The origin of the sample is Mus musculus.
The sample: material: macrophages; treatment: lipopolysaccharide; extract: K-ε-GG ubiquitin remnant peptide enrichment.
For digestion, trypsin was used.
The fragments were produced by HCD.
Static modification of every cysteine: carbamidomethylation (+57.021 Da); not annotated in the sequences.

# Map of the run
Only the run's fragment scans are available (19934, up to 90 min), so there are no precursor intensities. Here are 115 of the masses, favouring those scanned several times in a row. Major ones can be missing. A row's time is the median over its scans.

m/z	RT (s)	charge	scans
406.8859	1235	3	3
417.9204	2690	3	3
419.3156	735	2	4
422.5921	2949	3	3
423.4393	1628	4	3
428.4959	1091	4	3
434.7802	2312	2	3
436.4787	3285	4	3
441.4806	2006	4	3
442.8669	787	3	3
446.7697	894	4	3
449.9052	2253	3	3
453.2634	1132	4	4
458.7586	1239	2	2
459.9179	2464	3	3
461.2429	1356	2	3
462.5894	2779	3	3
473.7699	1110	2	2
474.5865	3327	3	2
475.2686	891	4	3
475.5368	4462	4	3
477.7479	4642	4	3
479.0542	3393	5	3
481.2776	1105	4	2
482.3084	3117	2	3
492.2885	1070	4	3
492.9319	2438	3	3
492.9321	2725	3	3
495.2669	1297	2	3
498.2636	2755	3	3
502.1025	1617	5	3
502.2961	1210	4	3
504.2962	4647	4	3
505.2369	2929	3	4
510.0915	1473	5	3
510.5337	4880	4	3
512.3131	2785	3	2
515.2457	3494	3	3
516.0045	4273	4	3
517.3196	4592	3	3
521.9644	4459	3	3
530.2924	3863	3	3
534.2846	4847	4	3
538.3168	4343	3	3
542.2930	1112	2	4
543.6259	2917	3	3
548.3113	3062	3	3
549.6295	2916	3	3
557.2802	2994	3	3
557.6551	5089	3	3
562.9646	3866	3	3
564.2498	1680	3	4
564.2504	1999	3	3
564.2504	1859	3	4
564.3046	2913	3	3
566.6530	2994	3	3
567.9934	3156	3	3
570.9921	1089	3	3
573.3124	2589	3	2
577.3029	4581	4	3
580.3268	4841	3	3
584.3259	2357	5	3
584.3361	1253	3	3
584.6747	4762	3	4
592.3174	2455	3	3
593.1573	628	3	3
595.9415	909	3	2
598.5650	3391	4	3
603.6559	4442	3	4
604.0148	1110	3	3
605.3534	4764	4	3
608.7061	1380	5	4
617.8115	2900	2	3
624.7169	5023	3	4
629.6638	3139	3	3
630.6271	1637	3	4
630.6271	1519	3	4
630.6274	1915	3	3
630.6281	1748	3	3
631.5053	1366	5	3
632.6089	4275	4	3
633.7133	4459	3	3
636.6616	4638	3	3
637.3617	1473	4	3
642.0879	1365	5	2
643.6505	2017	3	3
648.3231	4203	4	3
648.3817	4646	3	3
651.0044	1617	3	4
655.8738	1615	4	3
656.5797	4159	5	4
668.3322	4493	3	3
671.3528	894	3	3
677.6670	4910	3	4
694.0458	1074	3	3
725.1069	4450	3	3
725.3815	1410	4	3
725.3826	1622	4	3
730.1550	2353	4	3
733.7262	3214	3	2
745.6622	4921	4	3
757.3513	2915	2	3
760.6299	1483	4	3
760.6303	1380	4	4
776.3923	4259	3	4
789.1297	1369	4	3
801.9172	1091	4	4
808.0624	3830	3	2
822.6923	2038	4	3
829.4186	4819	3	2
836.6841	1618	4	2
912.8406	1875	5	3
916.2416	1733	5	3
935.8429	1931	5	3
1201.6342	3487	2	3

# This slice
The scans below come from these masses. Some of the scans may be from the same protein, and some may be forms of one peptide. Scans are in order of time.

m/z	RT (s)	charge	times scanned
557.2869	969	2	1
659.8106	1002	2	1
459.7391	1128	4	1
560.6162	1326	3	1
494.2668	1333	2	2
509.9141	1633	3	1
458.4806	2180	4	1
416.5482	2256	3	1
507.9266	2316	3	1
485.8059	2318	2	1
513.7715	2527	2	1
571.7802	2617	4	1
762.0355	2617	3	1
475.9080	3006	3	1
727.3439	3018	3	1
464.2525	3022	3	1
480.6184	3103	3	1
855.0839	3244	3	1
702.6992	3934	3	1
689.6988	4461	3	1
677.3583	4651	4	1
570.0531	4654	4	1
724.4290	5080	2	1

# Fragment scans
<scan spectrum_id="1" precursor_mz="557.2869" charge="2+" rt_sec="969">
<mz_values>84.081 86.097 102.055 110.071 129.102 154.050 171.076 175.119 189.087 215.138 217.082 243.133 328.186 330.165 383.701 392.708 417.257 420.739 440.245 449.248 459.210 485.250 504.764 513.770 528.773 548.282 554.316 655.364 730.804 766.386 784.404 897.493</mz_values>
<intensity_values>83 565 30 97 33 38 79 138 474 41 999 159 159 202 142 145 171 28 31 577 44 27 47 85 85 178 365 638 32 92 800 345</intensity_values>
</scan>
Proposed peptides:
  SEIETHK(gg)R 99%
Annotated peaks:
175.119 → y1
417.257 → y2
554.316 → y3
655.364 → y4
328.186 → y4^2+
784.404 → y5
392.708 → y5^2+
897.493 → y6
449.248 → y6^2+
513.770 → y7^2+
217.082 → b2
330.165 → b3
459.210 → b4
383.701 → y5-H2O^2+
440.245 → y6-H2O^2+
504.764 → y7-H2O^2+
189.087 → a2
548.282 → prec-H2O^2+
215.138 → int. EI-CO
243.133 → int. EI
86.097 → L/I immonium
102.055 → E immonium
110.071 → H immonium

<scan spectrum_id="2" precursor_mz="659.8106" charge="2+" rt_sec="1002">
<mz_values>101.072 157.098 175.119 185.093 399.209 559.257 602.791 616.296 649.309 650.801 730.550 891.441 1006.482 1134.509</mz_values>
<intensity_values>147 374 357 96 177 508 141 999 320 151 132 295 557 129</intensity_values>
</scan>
Proposed peptides:
  SPQDK(gg)SYSHR 99%
Annotated peaks:
175.119 → y1
399.209 → y3
649.309 → y5
891.441 → y6
1006.482 → y7
1134.509 → y8
616.296 → y9^2+
185.093 → b2
559.257 → y8-NH3^2+
157.098 → a2
650.801 → prec-H2O^2+
101.072 → Q immonium

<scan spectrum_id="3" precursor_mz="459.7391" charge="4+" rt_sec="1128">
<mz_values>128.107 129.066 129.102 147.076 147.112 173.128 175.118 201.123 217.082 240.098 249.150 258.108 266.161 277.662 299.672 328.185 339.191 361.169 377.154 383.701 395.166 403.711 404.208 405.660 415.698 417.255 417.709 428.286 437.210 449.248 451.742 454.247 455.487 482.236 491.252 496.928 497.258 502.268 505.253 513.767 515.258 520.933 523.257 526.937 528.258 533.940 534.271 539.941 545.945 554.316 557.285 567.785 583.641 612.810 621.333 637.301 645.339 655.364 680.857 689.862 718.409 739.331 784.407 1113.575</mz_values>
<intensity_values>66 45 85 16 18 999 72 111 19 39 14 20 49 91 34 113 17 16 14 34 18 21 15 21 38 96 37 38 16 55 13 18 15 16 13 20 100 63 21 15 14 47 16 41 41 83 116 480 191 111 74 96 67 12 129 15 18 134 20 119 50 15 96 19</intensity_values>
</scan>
Compared with scan 1, the neutral mass is about 722.37 Da heavier. Shared peaks include scan 1's y1, y2, y3, y4, y4^2+, y5, y6^2+ and y7^2+.
Proposed peptides:
  SIEQHKSEIETHK(gg)R 99%
Annotated peaks:
175.118 → y1
417.255 → y2
554.316 → y3
277.662 → y3^2+
655.364 → y4
328.185 → y4^2+
784.407 → y5
449.248 → y6^2+
513.767 → y7^2+
1113.575 → y8
557.285 → y8^2+
621.333 → y9^2+
689.862 → y10^2+
545.945 → y12^3+
583.641 → y13^3+
201.123 → b2
383.701 → y5-H2O^2+
505.253 → y7-NH3^2+
680.857 → y10-H2O^2+
173.128 → a2
455.487 → prec-NH3^4+
217.082 → int. SE
240.098 → int. EQ-H2O
258.108 → int. EQ
266.161 → int. HK
377.154 → int. EQH-H2O
395.166 → int. EQH
482.236 → int. HKSE

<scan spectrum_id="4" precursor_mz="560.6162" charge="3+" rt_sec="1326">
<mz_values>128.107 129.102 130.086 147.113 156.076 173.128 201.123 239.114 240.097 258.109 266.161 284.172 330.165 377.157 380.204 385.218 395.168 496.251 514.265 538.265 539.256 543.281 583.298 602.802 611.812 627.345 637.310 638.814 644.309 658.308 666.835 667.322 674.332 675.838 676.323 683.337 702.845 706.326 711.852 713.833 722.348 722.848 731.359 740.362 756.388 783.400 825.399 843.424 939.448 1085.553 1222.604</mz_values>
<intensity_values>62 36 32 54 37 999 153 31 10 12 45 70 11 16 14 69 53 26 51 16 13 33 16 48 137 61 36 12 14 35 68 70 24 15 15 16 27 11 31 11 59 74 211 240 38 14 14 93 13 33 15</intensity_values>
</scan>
Relative to scan 3, the neutral mass is about 156.10 Da lighter. Recurring here: that scan's b2. Moved by the same mass, divided by the ion's charge: that scan's y9^2+ to 543.281 (y8^2+ here), y10^2+ to 611.812 (y9^2+ here).
Proposed peptides:
  SIEQHK(gg)SEIETHK 99%
Annotated peaks:
147.113 → y1
284.172 → y2
385.218 → y3
514.265 → y4
627.345 → y5
756.388 → y6
843.424 → y7
1085.553 → y8
543.281 → y8^2+
1222.604 → y9
611.812 → y9^2+
675.838 → y10^2+
740.362 → y11^2+
201.123 → b2
330.165 → b3
129.102 → y1-H2O
130.086 → y1-NH3
266.161 → y2-H2O
496.251 → y4-H2O
825.399 → y7-H2O
602.802 → y9-H2O^2+
666.835 → y10-H2O^2+
667.322 → y10-NH3^2+
731.359 → y11-H2O^2+
173.128 → a2
239.114 → int. TH
240.097 → int. EQ-H2O
258.109 → int. EQ
377.157 → int. EQH-H2O
380.204 → int. HK(gg)
395.168 → int. EQH

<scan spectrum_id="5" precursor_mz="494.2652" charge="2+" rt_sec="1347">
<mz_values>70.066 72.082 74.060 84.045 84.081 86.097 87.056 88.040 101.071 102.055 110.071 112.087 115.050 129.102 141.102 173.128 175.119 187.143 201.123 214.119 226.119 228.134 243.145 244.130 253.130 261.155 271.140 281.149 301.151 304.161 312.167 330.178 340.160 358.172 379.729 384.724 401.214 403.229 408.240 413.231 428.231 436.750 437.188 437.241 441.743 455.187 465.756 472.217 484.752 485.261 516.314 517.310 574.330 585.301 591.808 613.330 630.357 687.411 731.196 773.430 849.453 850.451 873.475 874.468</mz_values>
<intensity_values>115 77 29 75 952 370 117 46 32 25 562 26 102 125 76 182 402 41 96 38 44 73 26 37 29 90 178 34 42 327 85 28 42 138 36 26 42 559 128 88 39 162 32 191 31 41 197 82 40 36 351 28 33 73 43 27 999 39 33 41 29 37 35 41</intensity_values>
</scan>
Proposed peptides:
  DK(gg)NIVER 99%
Annotated peaks:
175.119 → y1
304.161 → y2
403.229 → y3
516.314 → y4
630.357 → y5
436.750 → y6^2+
358.172 → b2
472.217 → b3
585.301 → b4
613.330 → y5-NH3
340.160 → b2-H2O
455.187 → b3-NH3
88.040 → a1
330.178 → a2
485.261 → prec-H2O^2+
228.134 → int. NI
72.082 → V immonium
84.045 → E-H2O immonium
86.097 → L/I immonium
87.056 → N immonium
102.055 → E immonium
112.087 → R-NH3 immonium

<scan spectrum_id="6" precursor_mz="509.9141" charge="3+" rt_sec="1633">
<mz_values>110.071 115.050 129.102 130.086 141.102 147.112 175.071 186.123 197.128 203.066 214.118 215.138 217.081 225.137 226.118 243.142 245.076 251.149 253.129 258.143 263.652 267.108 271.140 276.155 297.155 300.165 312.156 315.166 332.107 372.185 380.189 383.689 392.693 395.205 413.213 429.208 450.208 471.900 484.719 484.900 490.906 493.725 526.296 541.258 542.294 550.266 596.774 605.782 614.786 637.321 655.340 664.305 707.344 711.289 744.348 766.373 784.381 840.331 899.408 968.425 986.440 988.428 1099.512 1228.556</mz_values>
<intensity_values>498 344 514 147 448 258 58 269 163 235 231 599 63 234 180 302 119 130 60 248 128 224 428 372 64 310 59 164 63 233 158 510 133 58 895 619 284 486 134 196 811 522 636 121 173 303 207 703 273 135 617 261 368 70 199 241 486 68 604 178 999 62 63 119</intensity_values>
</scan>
Proposed peptides:
  GK(gg)ELSDEELHEK 99%
Annotated peaks:
147.112 → y1
276.155 → y2
413.213 → y3
526.296 → y4
263.652 → y4^2+
655.340 → y5
784.381 → y6
392.693 → y6^2+
899.408 → y7
450.208 → y7^2+
986.440 → y8
493.725 → y8^2+
550.266 → y9^2+
1228.556 → y10
614.786 → y10^2+
490.906 → y11^3+
300.165 → b2
429.208 → b3
542.294 → b4
315.166 → b5^2+
744.348 → b6
129.102 → y1-H2O
130.086 → y1-NH3
258.143 → y2-H2O
395.205 → y3-H2O
766.373 → y6-H2O
383.689 → y6-H2O^2+
968.425 → y8-H2O
484.719 → y8-H2O^2+
541.258 → y9-H2O^2+
605.782 → y10-H2O^2+
175.071 → int. SD-CO
203.066 → int. SD
217.081 → int. DE-CO
245.076 → int. DE
251.149 → int. LH
267.108 → int. HE
332.107 → int. SDE
372.185 → int. K(gg)E
380.189 → int. ELH
110.071 → H immonium

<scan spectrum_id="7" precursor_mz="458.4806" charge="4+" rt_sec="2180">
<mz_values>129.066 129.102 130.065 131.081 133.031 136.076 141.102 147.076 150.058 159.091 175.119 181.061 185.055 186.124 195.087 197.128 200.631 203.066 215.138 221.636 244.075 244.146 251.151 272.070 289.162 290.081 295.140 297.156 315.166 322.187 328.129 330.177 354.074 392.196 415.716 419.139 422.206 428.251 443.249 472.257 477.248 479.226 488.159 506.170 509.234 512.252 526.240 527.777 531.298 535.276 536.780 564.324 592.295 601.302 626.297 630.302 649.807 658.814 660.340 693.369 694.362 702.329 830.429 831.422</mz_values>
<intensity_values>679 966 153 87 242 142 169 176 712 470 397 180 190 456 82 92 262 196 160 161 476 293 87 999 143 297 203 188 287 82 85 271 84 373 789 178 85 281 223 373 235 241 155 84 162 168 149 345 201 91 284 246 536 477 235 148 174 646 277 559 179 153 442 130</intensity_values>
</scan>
Proposed peptides:
  GKELSDEELHEK(gg)FR 99%
Annotated peaks:
175.119 → y1
322.187 → y2
564.324 → y3
693.369 → y4
830.429 → y5
415.716 → y5^2+
472.257 → y6^2+
536.780 → y7^2+
601.302 → y8^2+
658.814 → y9^2+
702.329 → y10^2+
186.124 → b2
315.166 → b3
428.251 → b4
630.302 → b6
527.777 → y7-H2O^2+
592.295 → y8-H2O^2+
649.807 → y9-H2O^2+
297.156 → b3-H2O
509.234 → int. EELH

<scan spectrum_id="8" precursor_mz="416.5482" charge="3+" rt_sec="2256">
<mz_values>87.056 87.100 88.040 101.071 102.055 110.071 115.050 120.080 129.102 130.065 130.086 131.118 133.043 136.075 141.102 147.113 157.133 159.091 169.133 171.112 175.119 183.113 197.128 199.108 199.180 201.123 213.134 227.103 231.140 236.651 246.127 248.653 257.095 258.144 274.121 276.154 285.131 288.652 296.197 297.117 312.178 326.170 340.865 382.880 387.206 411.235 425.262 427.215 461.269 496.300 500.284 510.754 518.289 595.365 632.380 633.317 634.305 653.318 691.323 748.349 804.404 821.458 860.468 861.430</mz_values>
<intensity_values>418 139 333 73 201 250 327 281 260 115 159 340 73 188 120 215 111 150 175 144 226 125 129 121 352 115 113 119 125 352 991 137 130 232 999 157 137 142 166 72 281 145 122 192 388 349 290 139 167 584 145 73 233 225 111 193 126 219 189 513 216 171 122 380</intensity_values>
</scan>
Proposed peptides:
  ICLIDDK(gg)EK 99%
Annotated peaks:
147.113 → y1
276.154 → y2
518.289 → y3
633.317 → y4
748.349 → y5
861.430 → y6
274.121 → b2
387.206 → b3
500.284 → b4
129.102 → y1-H2O
130.086 → y1-NH3
258.144 → y2-H2O
246.127 → a2
88.040 → D immonium
102.055 → E immonium
133.043 → C(cam) immonium

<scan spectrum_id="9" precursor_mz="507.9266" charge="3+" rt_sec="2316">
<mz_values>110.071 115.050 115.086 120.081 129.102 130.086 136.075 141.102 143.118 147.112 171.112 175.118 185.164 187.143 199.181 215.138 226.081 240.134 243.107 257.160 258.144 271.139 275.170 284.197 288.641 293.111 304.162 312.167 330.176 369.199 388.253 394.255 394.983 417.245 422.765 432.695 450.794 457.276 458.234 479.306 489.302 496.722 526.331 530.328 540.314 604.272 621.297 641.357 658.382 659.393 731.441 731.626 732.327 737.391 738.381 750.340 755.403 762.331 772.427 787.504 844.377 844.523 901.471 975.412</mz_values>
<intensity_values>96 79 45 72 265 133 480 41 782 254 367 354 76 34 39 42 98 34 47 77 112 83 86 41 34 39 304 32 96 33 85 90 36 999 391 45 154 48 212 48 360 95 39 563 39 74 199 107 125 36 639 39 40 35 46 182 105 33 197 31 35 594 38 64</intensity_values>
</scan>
Proposed peptides:
  K(gg)SQYENQLLER 99%
Annotated peaks:
175.118 → y1
304.162 → y2
417.245 → y3
530.328 → y4
658.382 → y5
772.427 → y6
901.471 → y7
330.176 → b2
458.234 → b3
621.297 → b4
750.340 → b5
432.695 → b6^2+
496.722 → b7^2+
641.357 → y5-NH3
755.403 → y6-NH3
312.167 → b2-H2O
604.272 → b4-NH3
732.327 → b5-H2O
975.412 → b7-NH3
243.107 → int. NQ
293.111 → int. YE
136.075 → Y immonium

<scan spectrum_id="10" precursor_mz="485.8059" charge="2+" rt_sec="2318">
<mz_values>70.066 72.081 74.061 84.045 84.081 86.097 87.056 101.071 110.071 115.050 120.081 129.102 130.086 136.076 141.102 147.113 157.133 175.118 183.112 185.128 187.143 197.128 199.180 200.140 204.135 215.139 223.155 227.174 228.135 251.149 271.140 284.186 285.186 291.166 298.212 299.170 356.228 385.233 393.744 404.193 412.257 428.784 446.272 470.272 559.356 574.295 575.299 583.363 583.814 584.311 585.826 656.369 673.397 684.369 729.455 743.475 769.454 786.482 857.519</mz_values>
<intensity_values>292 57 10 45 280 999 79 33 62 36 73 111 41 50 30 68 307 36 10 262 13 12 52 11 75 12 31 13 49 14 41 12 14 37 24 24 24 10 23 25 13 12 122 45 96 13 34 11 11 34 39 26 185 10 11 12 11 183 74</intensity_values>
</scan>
Proposed peptides:
  LALNLK(gg)GK 99%
Annotated peaks:
147.113 → y1
204.135 → y2
446.272 → y3
559.356 → y4
673.397 → y5
786.482 → y6
393.744 → y6^2+
857.519 → y7
185.128 → b2
298.212 → b3
412.257 → b4
129.102 → y1-H2O
130.086 → y1-NH3
656.369 → y5-NH3
769.454 → y6-NH3
385.233 → y6-NH3^2+
157.133 → a2
200.140 → int. LN-CO
228.135 → int. LN
299.170 → int. ALN
356.228 → int. LK(gg)
470.272 → int. NLK(gg)
84.081 → K-NH3 immonium
86.097 → L/I immonium
87.056 → N immonium

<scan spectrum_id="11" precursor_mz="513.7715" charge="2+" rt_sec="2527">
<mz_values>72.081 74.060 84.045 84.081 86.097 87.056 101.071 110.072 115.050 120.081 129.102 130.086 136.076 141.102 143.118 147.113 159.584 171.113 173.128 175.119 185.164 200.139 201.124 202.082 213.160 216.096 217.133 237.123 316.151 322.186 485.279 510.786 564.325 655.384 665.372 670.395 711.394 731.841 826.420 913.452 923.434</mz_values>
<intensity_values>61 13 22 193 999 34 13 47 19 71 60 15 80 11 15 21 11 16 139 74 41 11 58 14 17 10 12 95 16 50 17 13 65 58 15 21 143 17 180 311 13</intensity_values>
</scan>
Proposed peptides:
  ISDFK(gg)FR 99%
Annotated peaks:
175.119 → y1
322.186 → y2
564.325 → y3
711.394 → y4
826.420 → y5
913.452 → y6
201.124 → b2
316.151 → b3
173.128 → a2
86.097 → L/I immonium
120.081 → F immonium

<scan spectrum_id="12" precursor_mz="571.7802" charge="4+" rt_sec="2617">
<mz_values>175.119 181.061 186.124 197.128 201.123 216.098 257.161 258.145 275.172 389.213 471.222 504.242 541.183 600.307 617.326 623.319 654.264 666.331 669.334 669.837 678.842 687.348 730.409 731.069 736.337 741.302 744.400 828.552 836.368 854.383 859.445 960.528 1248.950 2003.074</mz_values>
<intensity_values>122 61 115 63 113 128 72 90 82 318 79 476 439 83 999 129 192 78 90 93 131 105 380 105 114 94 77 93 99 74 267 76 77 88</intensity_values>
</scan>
Proposed peptides:
  CNEHISLK(gg)NSQEILDNQK 99%
Annotated peaks:
275.172 → y2
389.213 → y3
504.242 → y4
617.326 → y5
730.409 → y6
859.445 → y7
541.183 → b4
654.264 → b5
741.302 → b6
854.383 → b7
257.161 → y2-H2O
258.145 → y2-NH3
600.307 → y5-NH3
836.368 → b7-H2O
201.123 → int. IS
216.098 → int. SQ
471.222 → int. LDNQ

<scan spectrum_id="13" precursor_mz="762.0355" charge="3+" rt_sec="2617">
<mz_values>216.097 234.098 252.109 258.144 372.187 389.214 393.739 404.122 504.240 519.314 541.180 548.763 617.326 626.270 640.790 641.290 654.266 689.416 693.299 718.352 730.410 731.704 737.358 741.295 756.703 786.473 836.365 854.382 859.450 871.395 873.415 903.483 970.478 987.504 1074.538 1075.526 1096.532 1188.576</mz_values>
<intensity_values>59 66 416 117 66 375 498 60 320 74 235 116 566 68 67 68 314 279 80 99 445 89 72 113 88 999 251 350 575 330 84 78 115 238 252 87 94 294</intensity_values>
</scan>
The same neutral mass as scan 12, at another charge and at about the same time. Recurring here: scan 12's b5, b6, b7, y3, y4, y5, y6 and y7.
Proposed peptides:
  CNEHISLK(gg)NSQEILDNQK 99%
Annotated peaks:
389.214 → y3
504.240 → y4
617.326 → y5
730.410 → y6
859.450 → y7
987.504 → y8
1074.538 → y9
1188.576 → y10
404.122 → b3
541.180 → b4
654.266 → b5
741.295 → b6
854.382 → b7
1096.532 → b8
548.763 → b8^2+
258.144 → y2-NH3
372.187 → y3-NH3
970.478 → y8-NH3
836.365 → b7-H2O
640.790 → b10-NH3^2+
626.270 → a5
216.097 → int. SQ
641.290 → b10-NH3^2+ iso1

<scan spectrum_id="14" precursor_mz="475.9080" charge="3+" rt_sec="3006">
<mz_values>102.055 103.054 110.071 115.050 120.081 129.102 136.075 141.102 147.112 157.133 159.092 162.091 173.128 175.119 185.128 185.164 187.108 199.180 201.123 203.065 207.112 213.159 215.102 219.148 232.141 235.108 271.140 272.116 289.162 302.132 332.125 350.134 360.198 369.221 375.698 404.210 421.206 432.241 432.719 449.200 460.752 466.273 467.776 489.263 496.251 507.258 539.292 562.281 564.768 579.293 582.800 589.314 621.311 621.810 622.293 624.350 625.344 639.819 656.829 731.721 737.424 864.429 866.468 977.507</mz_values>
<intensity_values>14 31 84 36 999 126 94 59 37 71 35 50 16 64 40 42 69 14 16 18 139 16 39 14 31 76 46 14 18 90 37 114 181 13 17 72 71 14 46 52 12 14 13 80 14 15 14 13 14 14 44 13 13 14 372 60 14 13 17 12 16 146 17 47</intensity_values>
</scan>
Proposed peptides:
  FSDVIK(gg)FDANR 99%
Annotated peaks:
175.119 → y1
289.162 → y2
360.198 → y3
622.293 → y5
864.429 → y6
432.719 → y6^2+
977.507 → y7
489.263 → y7^2+
639.819 → y10^2+
235.108 → b2
350.134 → b3
449.200 → b4
562.281 → b5
332.125 → b3-H2O
207.112 → a2
421.206 → a4
185.164 → int. VI-CO
187.108 → int. DV-CO
203.065 → int. SD
213.159 → int. VI
215.102 → int. DV
302.132 → int. SDV
120.081 → F immonium

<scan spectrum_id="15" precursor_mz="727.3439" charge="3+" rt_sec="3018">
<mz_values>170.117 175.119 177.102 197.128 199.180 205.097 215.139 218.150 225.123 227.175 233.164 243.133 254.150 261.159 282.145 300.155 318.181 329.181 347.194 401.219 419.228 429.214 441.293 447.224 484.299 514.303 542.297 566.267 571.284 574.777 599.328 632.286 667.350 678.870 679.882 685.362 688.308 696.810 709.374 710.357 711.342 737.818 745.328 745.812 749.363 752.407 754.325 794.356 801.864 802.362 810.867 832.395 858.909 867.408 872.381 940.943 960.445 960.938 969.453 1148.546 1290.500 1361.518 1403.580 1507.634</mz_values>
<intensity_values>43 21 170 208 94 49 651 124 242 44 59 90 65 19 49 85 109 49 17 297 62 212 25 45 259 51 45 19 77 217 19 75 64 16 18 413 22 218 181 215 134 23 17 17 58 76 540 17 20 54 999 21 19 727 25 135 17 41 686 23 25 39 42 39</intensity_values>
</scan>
Proposed peptides:
  ELGFIIDEDQRDCK(gg)EAK 85%
Annotated peaks:
218.150 → y2
347.194 → y3
749.363 → y5
1148.546 → y8
574.777 → y8^2+
632.286 → y9^2+
696.810 → y10^2+
1507.634 → y11
754.325 → y11^2+
810.867 → y12^2+
867.408 → y13^2+
940.943 → y14^2+
969.453 → y15^2+
243.133 → b2
300.155 → b3
447.224 → b4
329.181 → y3-H2O
566.267 → y8-NH3^2+
745.812 → y11-NH3^2+
801.864 → y12-H2O^2+
960.445 → y15-H2O^2+
960.938 → y15-NH3^2+
225.123 → b2-H2O
282.145 → b3-H2O
429.214 → b4-H2O
542.297 → b5-H2O
215.139 → a2
419.228 → a4
177.102 → int. GF-CO
199.180 → int. II-CO
205.097 → int. GF
227.175 → int. II
233.164 → int. FI-CO
261.159 → int. FI
318.181 → int. LGF

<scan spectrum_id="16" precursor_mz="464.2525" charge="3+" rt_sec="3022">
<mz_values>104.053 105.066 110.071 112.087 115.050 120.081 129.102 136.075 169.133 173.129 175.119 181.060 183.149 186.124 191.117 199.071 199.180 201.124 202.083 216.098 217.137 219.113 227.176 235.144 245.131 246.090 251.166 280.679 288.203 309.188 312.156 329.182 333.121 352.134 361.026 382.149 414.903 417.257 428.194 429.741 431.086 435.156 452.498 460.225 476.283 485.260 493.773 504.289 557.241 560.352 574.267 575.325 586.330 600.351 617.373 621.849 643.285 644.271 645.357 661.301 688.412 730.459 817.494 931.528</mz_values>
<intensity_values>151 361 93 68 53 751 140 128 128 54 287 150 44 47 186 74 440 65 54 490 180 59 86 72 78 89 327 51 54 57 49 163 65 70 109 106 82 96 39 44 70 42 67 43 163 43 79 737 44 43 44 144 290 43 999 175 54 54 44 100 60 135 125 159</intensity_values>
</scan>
Proposed peptides:
  SQIMNSLLSK(gg)R 99%
Annotated peaks:
175.119 → y1
417.257 → y2
504.289 → y3
617.373 → y4
309.188 → y4^2+
730.459 → y5
817.494 → y6
931.528 → y7
216.098 → b2
329.182 → b3
460.225 → b4
574.267 → b5
661.301 → b6
600.351 → y4-NH3
199.071 → b2-NH3
312.156 → b3-NH3
557.241 → b5-NH3
643.285 → b6-H2O
644.271 → b6-NH3
173.129 → int. SL-CO
199.180 → int. LL-CO
201.124 → int. SL
202.083 → int. NS
217.137 → int. IM-CO
227.176 → int. LL
245.131 → int. IM
246.090 → int. MN
333.121 → int. MNS
104.053 → M immonium
112.087 → R-NH3 immonium

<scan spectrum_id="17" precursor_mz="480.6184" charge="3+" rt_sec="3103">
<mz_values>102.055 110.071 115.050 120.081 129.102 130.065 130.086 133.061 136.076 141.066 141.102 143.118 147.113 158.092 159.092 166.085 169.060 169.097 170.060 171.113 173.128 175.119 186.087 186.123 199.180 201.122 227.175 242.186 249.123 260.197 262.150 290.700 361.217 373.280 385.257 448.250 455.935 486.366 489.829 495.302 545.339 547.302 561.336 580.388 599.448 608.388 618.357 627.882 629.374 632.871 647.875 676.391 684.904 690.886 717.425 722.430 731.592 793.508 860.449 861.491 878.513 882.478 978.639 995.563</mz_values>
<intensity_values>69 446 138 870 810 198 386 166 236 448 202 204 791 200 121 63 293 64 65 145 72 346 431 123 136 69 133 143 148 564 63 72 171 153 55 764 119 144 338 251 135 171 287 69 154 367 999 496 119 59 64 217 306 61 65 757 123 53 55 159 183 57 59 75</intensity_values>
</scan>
Proposed peptides:
  ANFEHK(gg)LLILK 99%
Annotated peaks:
147.113 → y1
260.197 → y2
373.280 → y3
486.366 → y4
599.448 → y5
978.639 → y7
489.829 → y7^2+
627.882 → y9^2+
684.904 → y10^2+
186.087 → b2
129.102 → y1-H2O
130.086 → y1-NH3
242.186 → y2-H2O
545.339 → y8-H2O^2+
676.391 → y10-NH3^2+
169.060 → b2-NH3
158.092 → a2
102.055 → E immonium
110.071 → H immonium
120.081 → F immonium

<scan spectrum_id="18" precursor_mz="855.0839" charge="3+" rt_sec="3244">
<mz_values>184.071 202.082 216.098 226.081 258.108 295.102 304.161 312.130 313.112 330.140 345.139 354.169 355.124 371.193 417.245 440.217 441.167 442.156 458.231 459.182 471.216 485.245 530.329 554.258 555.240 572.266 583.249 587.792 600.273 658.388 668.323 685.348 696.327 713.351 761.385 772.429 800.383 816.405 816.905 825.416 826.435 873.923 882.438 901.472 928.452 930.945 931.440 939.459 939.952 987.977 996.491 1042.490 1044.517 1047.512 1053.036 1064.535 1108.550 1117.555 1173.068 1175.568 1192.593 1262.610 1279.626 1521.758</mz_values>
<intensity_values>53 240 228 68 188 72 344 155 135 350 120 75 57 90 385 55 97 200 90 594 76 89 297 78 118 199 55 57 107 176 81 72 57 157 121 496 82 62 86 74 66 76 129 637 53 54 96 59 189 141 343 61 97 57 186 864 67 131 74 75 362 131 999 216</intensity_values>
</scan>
Compared with scan 9, this peptide measures about 1041.47 Da heavier. Shared peaks include that scan's y2, y3, y4, y5, y6 and y7.
Proposed peptides:
  NSQEILDNQK(gg)SQYENQLLER 99%
Annotated peaks:
304.161 → y2
417.245 → y3
530.329 → y4
658.388 → y5
772.429 → y6
901.472 → y7
1064.535 → y8
1192.593 → y9
1279.626 → y10
1521.758 → y11
761.385 → y11^2+
825.416 → y12^2+
882.438 → y13^2+
939.952 → y14^2+
996.491 → y15^2+
1053.036 → y16^2+
1117.555 → y17^2+
202.082 → b2
330.140 → b3
459.182 → b4
572.266 → b5
685.348 → b6
800.383 → b7
1047.512 → y8-NH3
1175.568 → y9-NH3
587.792 → y9-H2O^2+
1262.610 → y10-NH3
816.405 → y12-H2O^2+
816.905 → y12-NH3^2+
873.923 → y13-NH3^2+
930.945 → y14-H2O^2+
931.440 → y14-NH3^2+
987.977 → y15-NH3^2+
1044.517 → y16-NH3^2+
1108.550 → y17-H2O^2+
1173.068 → y18-NH3^2+
184.071 → b2-H2O
312.130 → b3-H2O
313.112 → b3-NH3
442.156 → b4-NH3
554.258 → b5-H2O
555.240 → b5-NH3
668.323 → b6-NH3
216.098 → int. SQ
258.108 → int. QE
345.139 → int. SQE
371.193 → int. QEI
471.216 → int. LDNQ
485.245 → int. NQK(gg)
600.273 → int. DNQK(gg)

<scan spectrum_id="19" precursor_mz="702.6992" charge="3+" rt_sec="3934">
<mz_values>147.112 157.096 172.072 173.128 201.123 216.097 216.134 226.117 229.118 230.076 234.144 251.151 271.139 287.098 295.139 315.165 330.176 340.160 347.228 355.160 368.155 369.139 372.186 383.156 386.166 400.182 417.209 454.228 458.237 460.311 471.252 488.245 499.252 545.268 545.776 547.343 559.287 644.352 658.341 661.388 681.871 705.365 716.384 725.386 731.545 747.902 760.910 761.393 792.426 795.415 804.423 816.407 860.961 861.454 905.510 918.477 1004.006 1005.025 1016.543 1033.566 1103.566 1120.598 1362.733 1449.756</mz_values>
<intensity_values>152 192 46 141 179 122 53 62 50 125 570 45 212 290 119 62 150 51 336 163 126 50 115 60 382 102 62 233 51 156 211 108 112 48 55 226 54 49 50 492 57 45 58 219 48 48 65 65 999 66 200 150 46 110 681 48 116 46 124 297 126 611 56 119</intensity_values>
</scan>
Proposed peptides:
  VGNDLSASK(gg)SQIMNSLLSK 99%
Annotated peaks:
147.112 → y1
234.144 → y2
347.228 → y3
460.311 → y4
547.343 → y5
661.388 → y6
792.426 → y7
905.510 → y8
1033.566 → y9
1120.598 → y10
1362.733 → y11
681.871 → y11^2+
1449.756 → y12
725.386 → y12^2+
760.910 → y13^2+
804.423 → y14^2+
860.961 → y15^2+
918.477 → y16^2+
1004.006 → y18^2+
157.096 → b2
271.139 → b3
386.166 → b4
499.252 → b5
216.134 → y2-H2O
644.352 → y6-NH3
1016.543 → y9-NH3
1103.566 → y10-NH3
716.384 → y12-H2O^2+
795.415 → y14-H2O^2+
368.155 → b4-H2O
369.139 → b4-NH3
471.252 → a5
172.072 → int. GN
173.128 → int. LS-CO
201.123 → int. LS
216.097 → int. SQ
229.118 → int. DL
230.076 → int. ND
287.098 → int. GND
315.165 → int. NSL
330.176 → int. SK(gg)
400.182 → int. GNDL
417.209 → int. SK(gg)S
458.237 → int. K(gg)SQ
488.245 → int. SASK(gg)
545.268 → int. SK(gg)SQ

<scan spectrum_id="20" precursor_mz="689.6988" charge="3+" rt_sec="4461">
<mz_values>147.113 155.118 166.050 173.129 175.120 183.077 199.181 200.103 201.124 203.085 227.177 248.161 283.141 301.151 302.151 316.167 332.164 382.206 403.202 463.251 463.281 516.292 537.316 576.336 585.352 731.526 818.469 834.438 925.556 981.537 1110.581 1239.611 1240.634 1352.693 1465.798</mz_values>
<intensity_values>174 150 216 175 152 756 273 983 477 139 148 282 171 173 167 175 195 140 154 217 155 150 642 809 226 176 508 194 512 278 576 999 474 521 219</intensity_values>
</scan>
Proposed peptides:
  AQTVMALLEEYK(gg)LSQTK 99%
Annotated peaks:
147.113 → y1
248.161 → y2
463.251 → y4
576.336 → y5
818.469 → y6
981.537 → y7
1110.581 → y8
1239.611 → y9
1465.798 → y11
834.438 → y13^2+
200.103 → b2
301.151 → b3
183.077 → b2-NH3
283.141 → b3-H2O
382.206 → b4-H2O
173.129 → int. TV-CO
199.181 → int. LL-CO
201.124 → int. TV
203.085 → int. MA
227.177 → int. LL
302.151 → int. VMA
316.167 → int. MAL
332.164 → int. TVM
403.202 → int. TVMA

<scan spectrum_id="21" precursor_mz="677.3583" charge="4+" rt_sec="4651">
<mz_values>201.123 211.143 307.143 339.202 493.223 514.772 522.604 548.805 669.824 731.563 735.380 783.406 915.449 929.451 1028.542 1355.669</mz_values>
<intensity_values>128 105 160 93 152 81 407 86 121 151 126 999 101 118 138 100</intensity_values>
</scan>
Proposed peptides:
  LSQTK(gg)ENLLPLQGQLWHLWCK 90%
Annotated peaks:
307.143 → y2
493.223 → y3
929.451 → y6
1355.669 → y10
783.406 → y12^2+
522.604 → y12^3+
201.123 → b2
915.449 → b7
1028.542 → b8
514.772 → b8^2+
669.824 → y10-NH3^2+
211.143 → int. LP
339.202 → int. PLQ

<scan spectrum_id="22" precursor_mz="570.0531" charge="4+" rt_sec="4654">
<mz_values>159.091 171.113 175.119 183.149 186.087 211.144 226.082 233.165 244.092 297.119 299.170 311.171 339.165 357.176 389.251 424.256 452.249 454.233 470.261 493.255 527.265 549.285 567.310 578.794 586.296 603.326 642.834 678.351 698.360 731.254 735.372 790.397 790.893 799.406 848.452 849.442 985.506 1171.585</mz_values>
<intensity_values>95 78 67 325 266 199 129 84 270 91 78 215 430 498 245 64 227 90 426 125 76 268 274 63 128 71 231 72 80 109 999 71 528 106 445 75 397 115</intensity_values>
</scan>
Proposed peptides:
  ENLLPLQGQLWHLWCK(gg)K 98%
Annotated peaks:
389.251 → y2
549.285 → y3
848.452 → y5
985.506 → y6
493.255 → y6^2+
1171.585 → y7
586.296 → y7^2+
642.834 → y8^2+
799.406 → y11^2+
603.326 → y13^3+
244.092 → b2
357.176 → b3
470.261 → b4
567.310 → b5
698.360 → y9-NH3^2+
790.893 → y11-NH3^2+
226.082 → b2-H2O
339.165 → b3-H2O
452.249 → b4-H2O
183.149 → int. LP-CO
186.087 → int. QG
211.144 → int. LP
299.170 → int. LQG
159.091 → W immonium

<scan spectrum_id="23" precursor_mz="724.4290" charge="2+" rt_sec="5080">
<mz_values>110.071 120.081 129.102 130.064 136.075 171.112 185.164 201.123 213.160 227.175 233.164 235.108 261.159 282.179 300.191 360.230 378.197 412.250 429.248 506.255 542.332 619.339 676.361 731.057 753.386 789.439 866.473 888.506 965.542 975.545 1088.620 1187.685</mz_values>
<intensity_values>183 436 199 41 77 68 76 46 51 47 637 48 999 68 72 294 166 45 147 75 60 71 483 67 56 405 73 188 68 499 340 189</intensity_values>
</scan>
Proposed peptides:
  LFVLSVLGLQSSGK 99%
Annotated peaks:
378.197 → y4
506.255 → y5
619.339 → y6
676.361 → y7
789.439 → y8
888.506 → y9
975.545 → y10
1088.620 → y11
1187.685 → y12
261.159 → b2
360.230 → b3
129.102 → y1-H2O
542.332 → b5-H2O
233.164 → a2
171.112 → int. LG
185.164 → int. VL-CO
201.123 → int. LS
213.160 → int. VL
282.179 → int. VLS-H2O
300.191 → int. VLS
120.081 → F immonium

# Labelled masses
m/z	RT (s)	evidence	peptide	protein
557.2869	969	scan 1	SEIETHK(gg)R	Gvin1
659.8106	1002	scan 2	SPQDK(gg)SYSHR	Gvin1
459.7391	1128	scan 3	SIEQHKSEIETHK(gg)R	Gvin1
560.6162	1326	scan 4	SIEQHK(gg)SEIETHK	Gvin1
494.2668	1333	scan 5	DK(gg)NIVER	Gvin1
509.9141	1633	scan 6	GK(gg)ELSDEELHEK	Gvin1
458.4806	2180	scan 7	GKELSDEELHEK(gg)FR	Gvin1
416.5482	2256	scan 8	ICLIDDK(gg)EK	Gvin1
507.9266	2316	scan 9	K(gg)SQYENQLLER	Gvin1
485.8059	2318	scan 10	LALNLK(gg)GK	Gvin1
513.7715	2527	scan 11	ISDFK(gg)FR	Gvin1
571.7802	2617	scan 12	CNEHISLK(gg)NSQEILDNQK	Gvin1
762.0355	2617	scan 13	CNEHISLK(gg)NSQEILDNQK	Gvin1
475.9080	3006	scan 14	FSDVIK(gg)FDANR	Gvin1
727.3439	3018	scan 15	ELGFIIDEDQRDCK(gg)EAK	Gvin1
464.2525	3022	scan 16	SQIMNSLLSK(gg)R	Gvin1
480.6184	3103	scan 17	ANFEHK(gg)LLILK	Gvin1
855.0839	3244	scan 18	NSQEILDNQK(gg)SQYENQLLER	Gvin1
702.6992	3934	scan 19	VGNDLSASK(gg)SQIMNSLLSK	Gvin1
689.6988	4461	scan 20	AQTVMALLEEYK(gg)LSQTK	Gvin1
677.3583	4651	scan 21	LSQTK(gg)ENLLPLQGQLWHLWCK	Gvin1
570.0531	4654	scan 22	ENLLPLQGQLWHLWCK(gg)K	Gvin1
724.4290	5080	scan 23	LFVLSVLGLQSSGK	Gvin1

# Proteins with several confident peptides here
- Scans 1, 2, 3, 4, 5, 6, 7, 8, 9, 10, 11, 12, 13, 14, 15, 16, 17, 18, 19, 20, 21, 22 and 23: 22 peptides of Interferon-induced very large GTPase 1 (Gvin1, Q80SU7). These scans cover residues 1037-1046, 1063-1082, 1179-1187, 1239-1255, 1258-1291, 1305-1318, 1488-1501, 1660-1670, 1718-1724, 1825-1835, 1846-1873, 1877-1896 and 1933-1939 of its 2427 residues.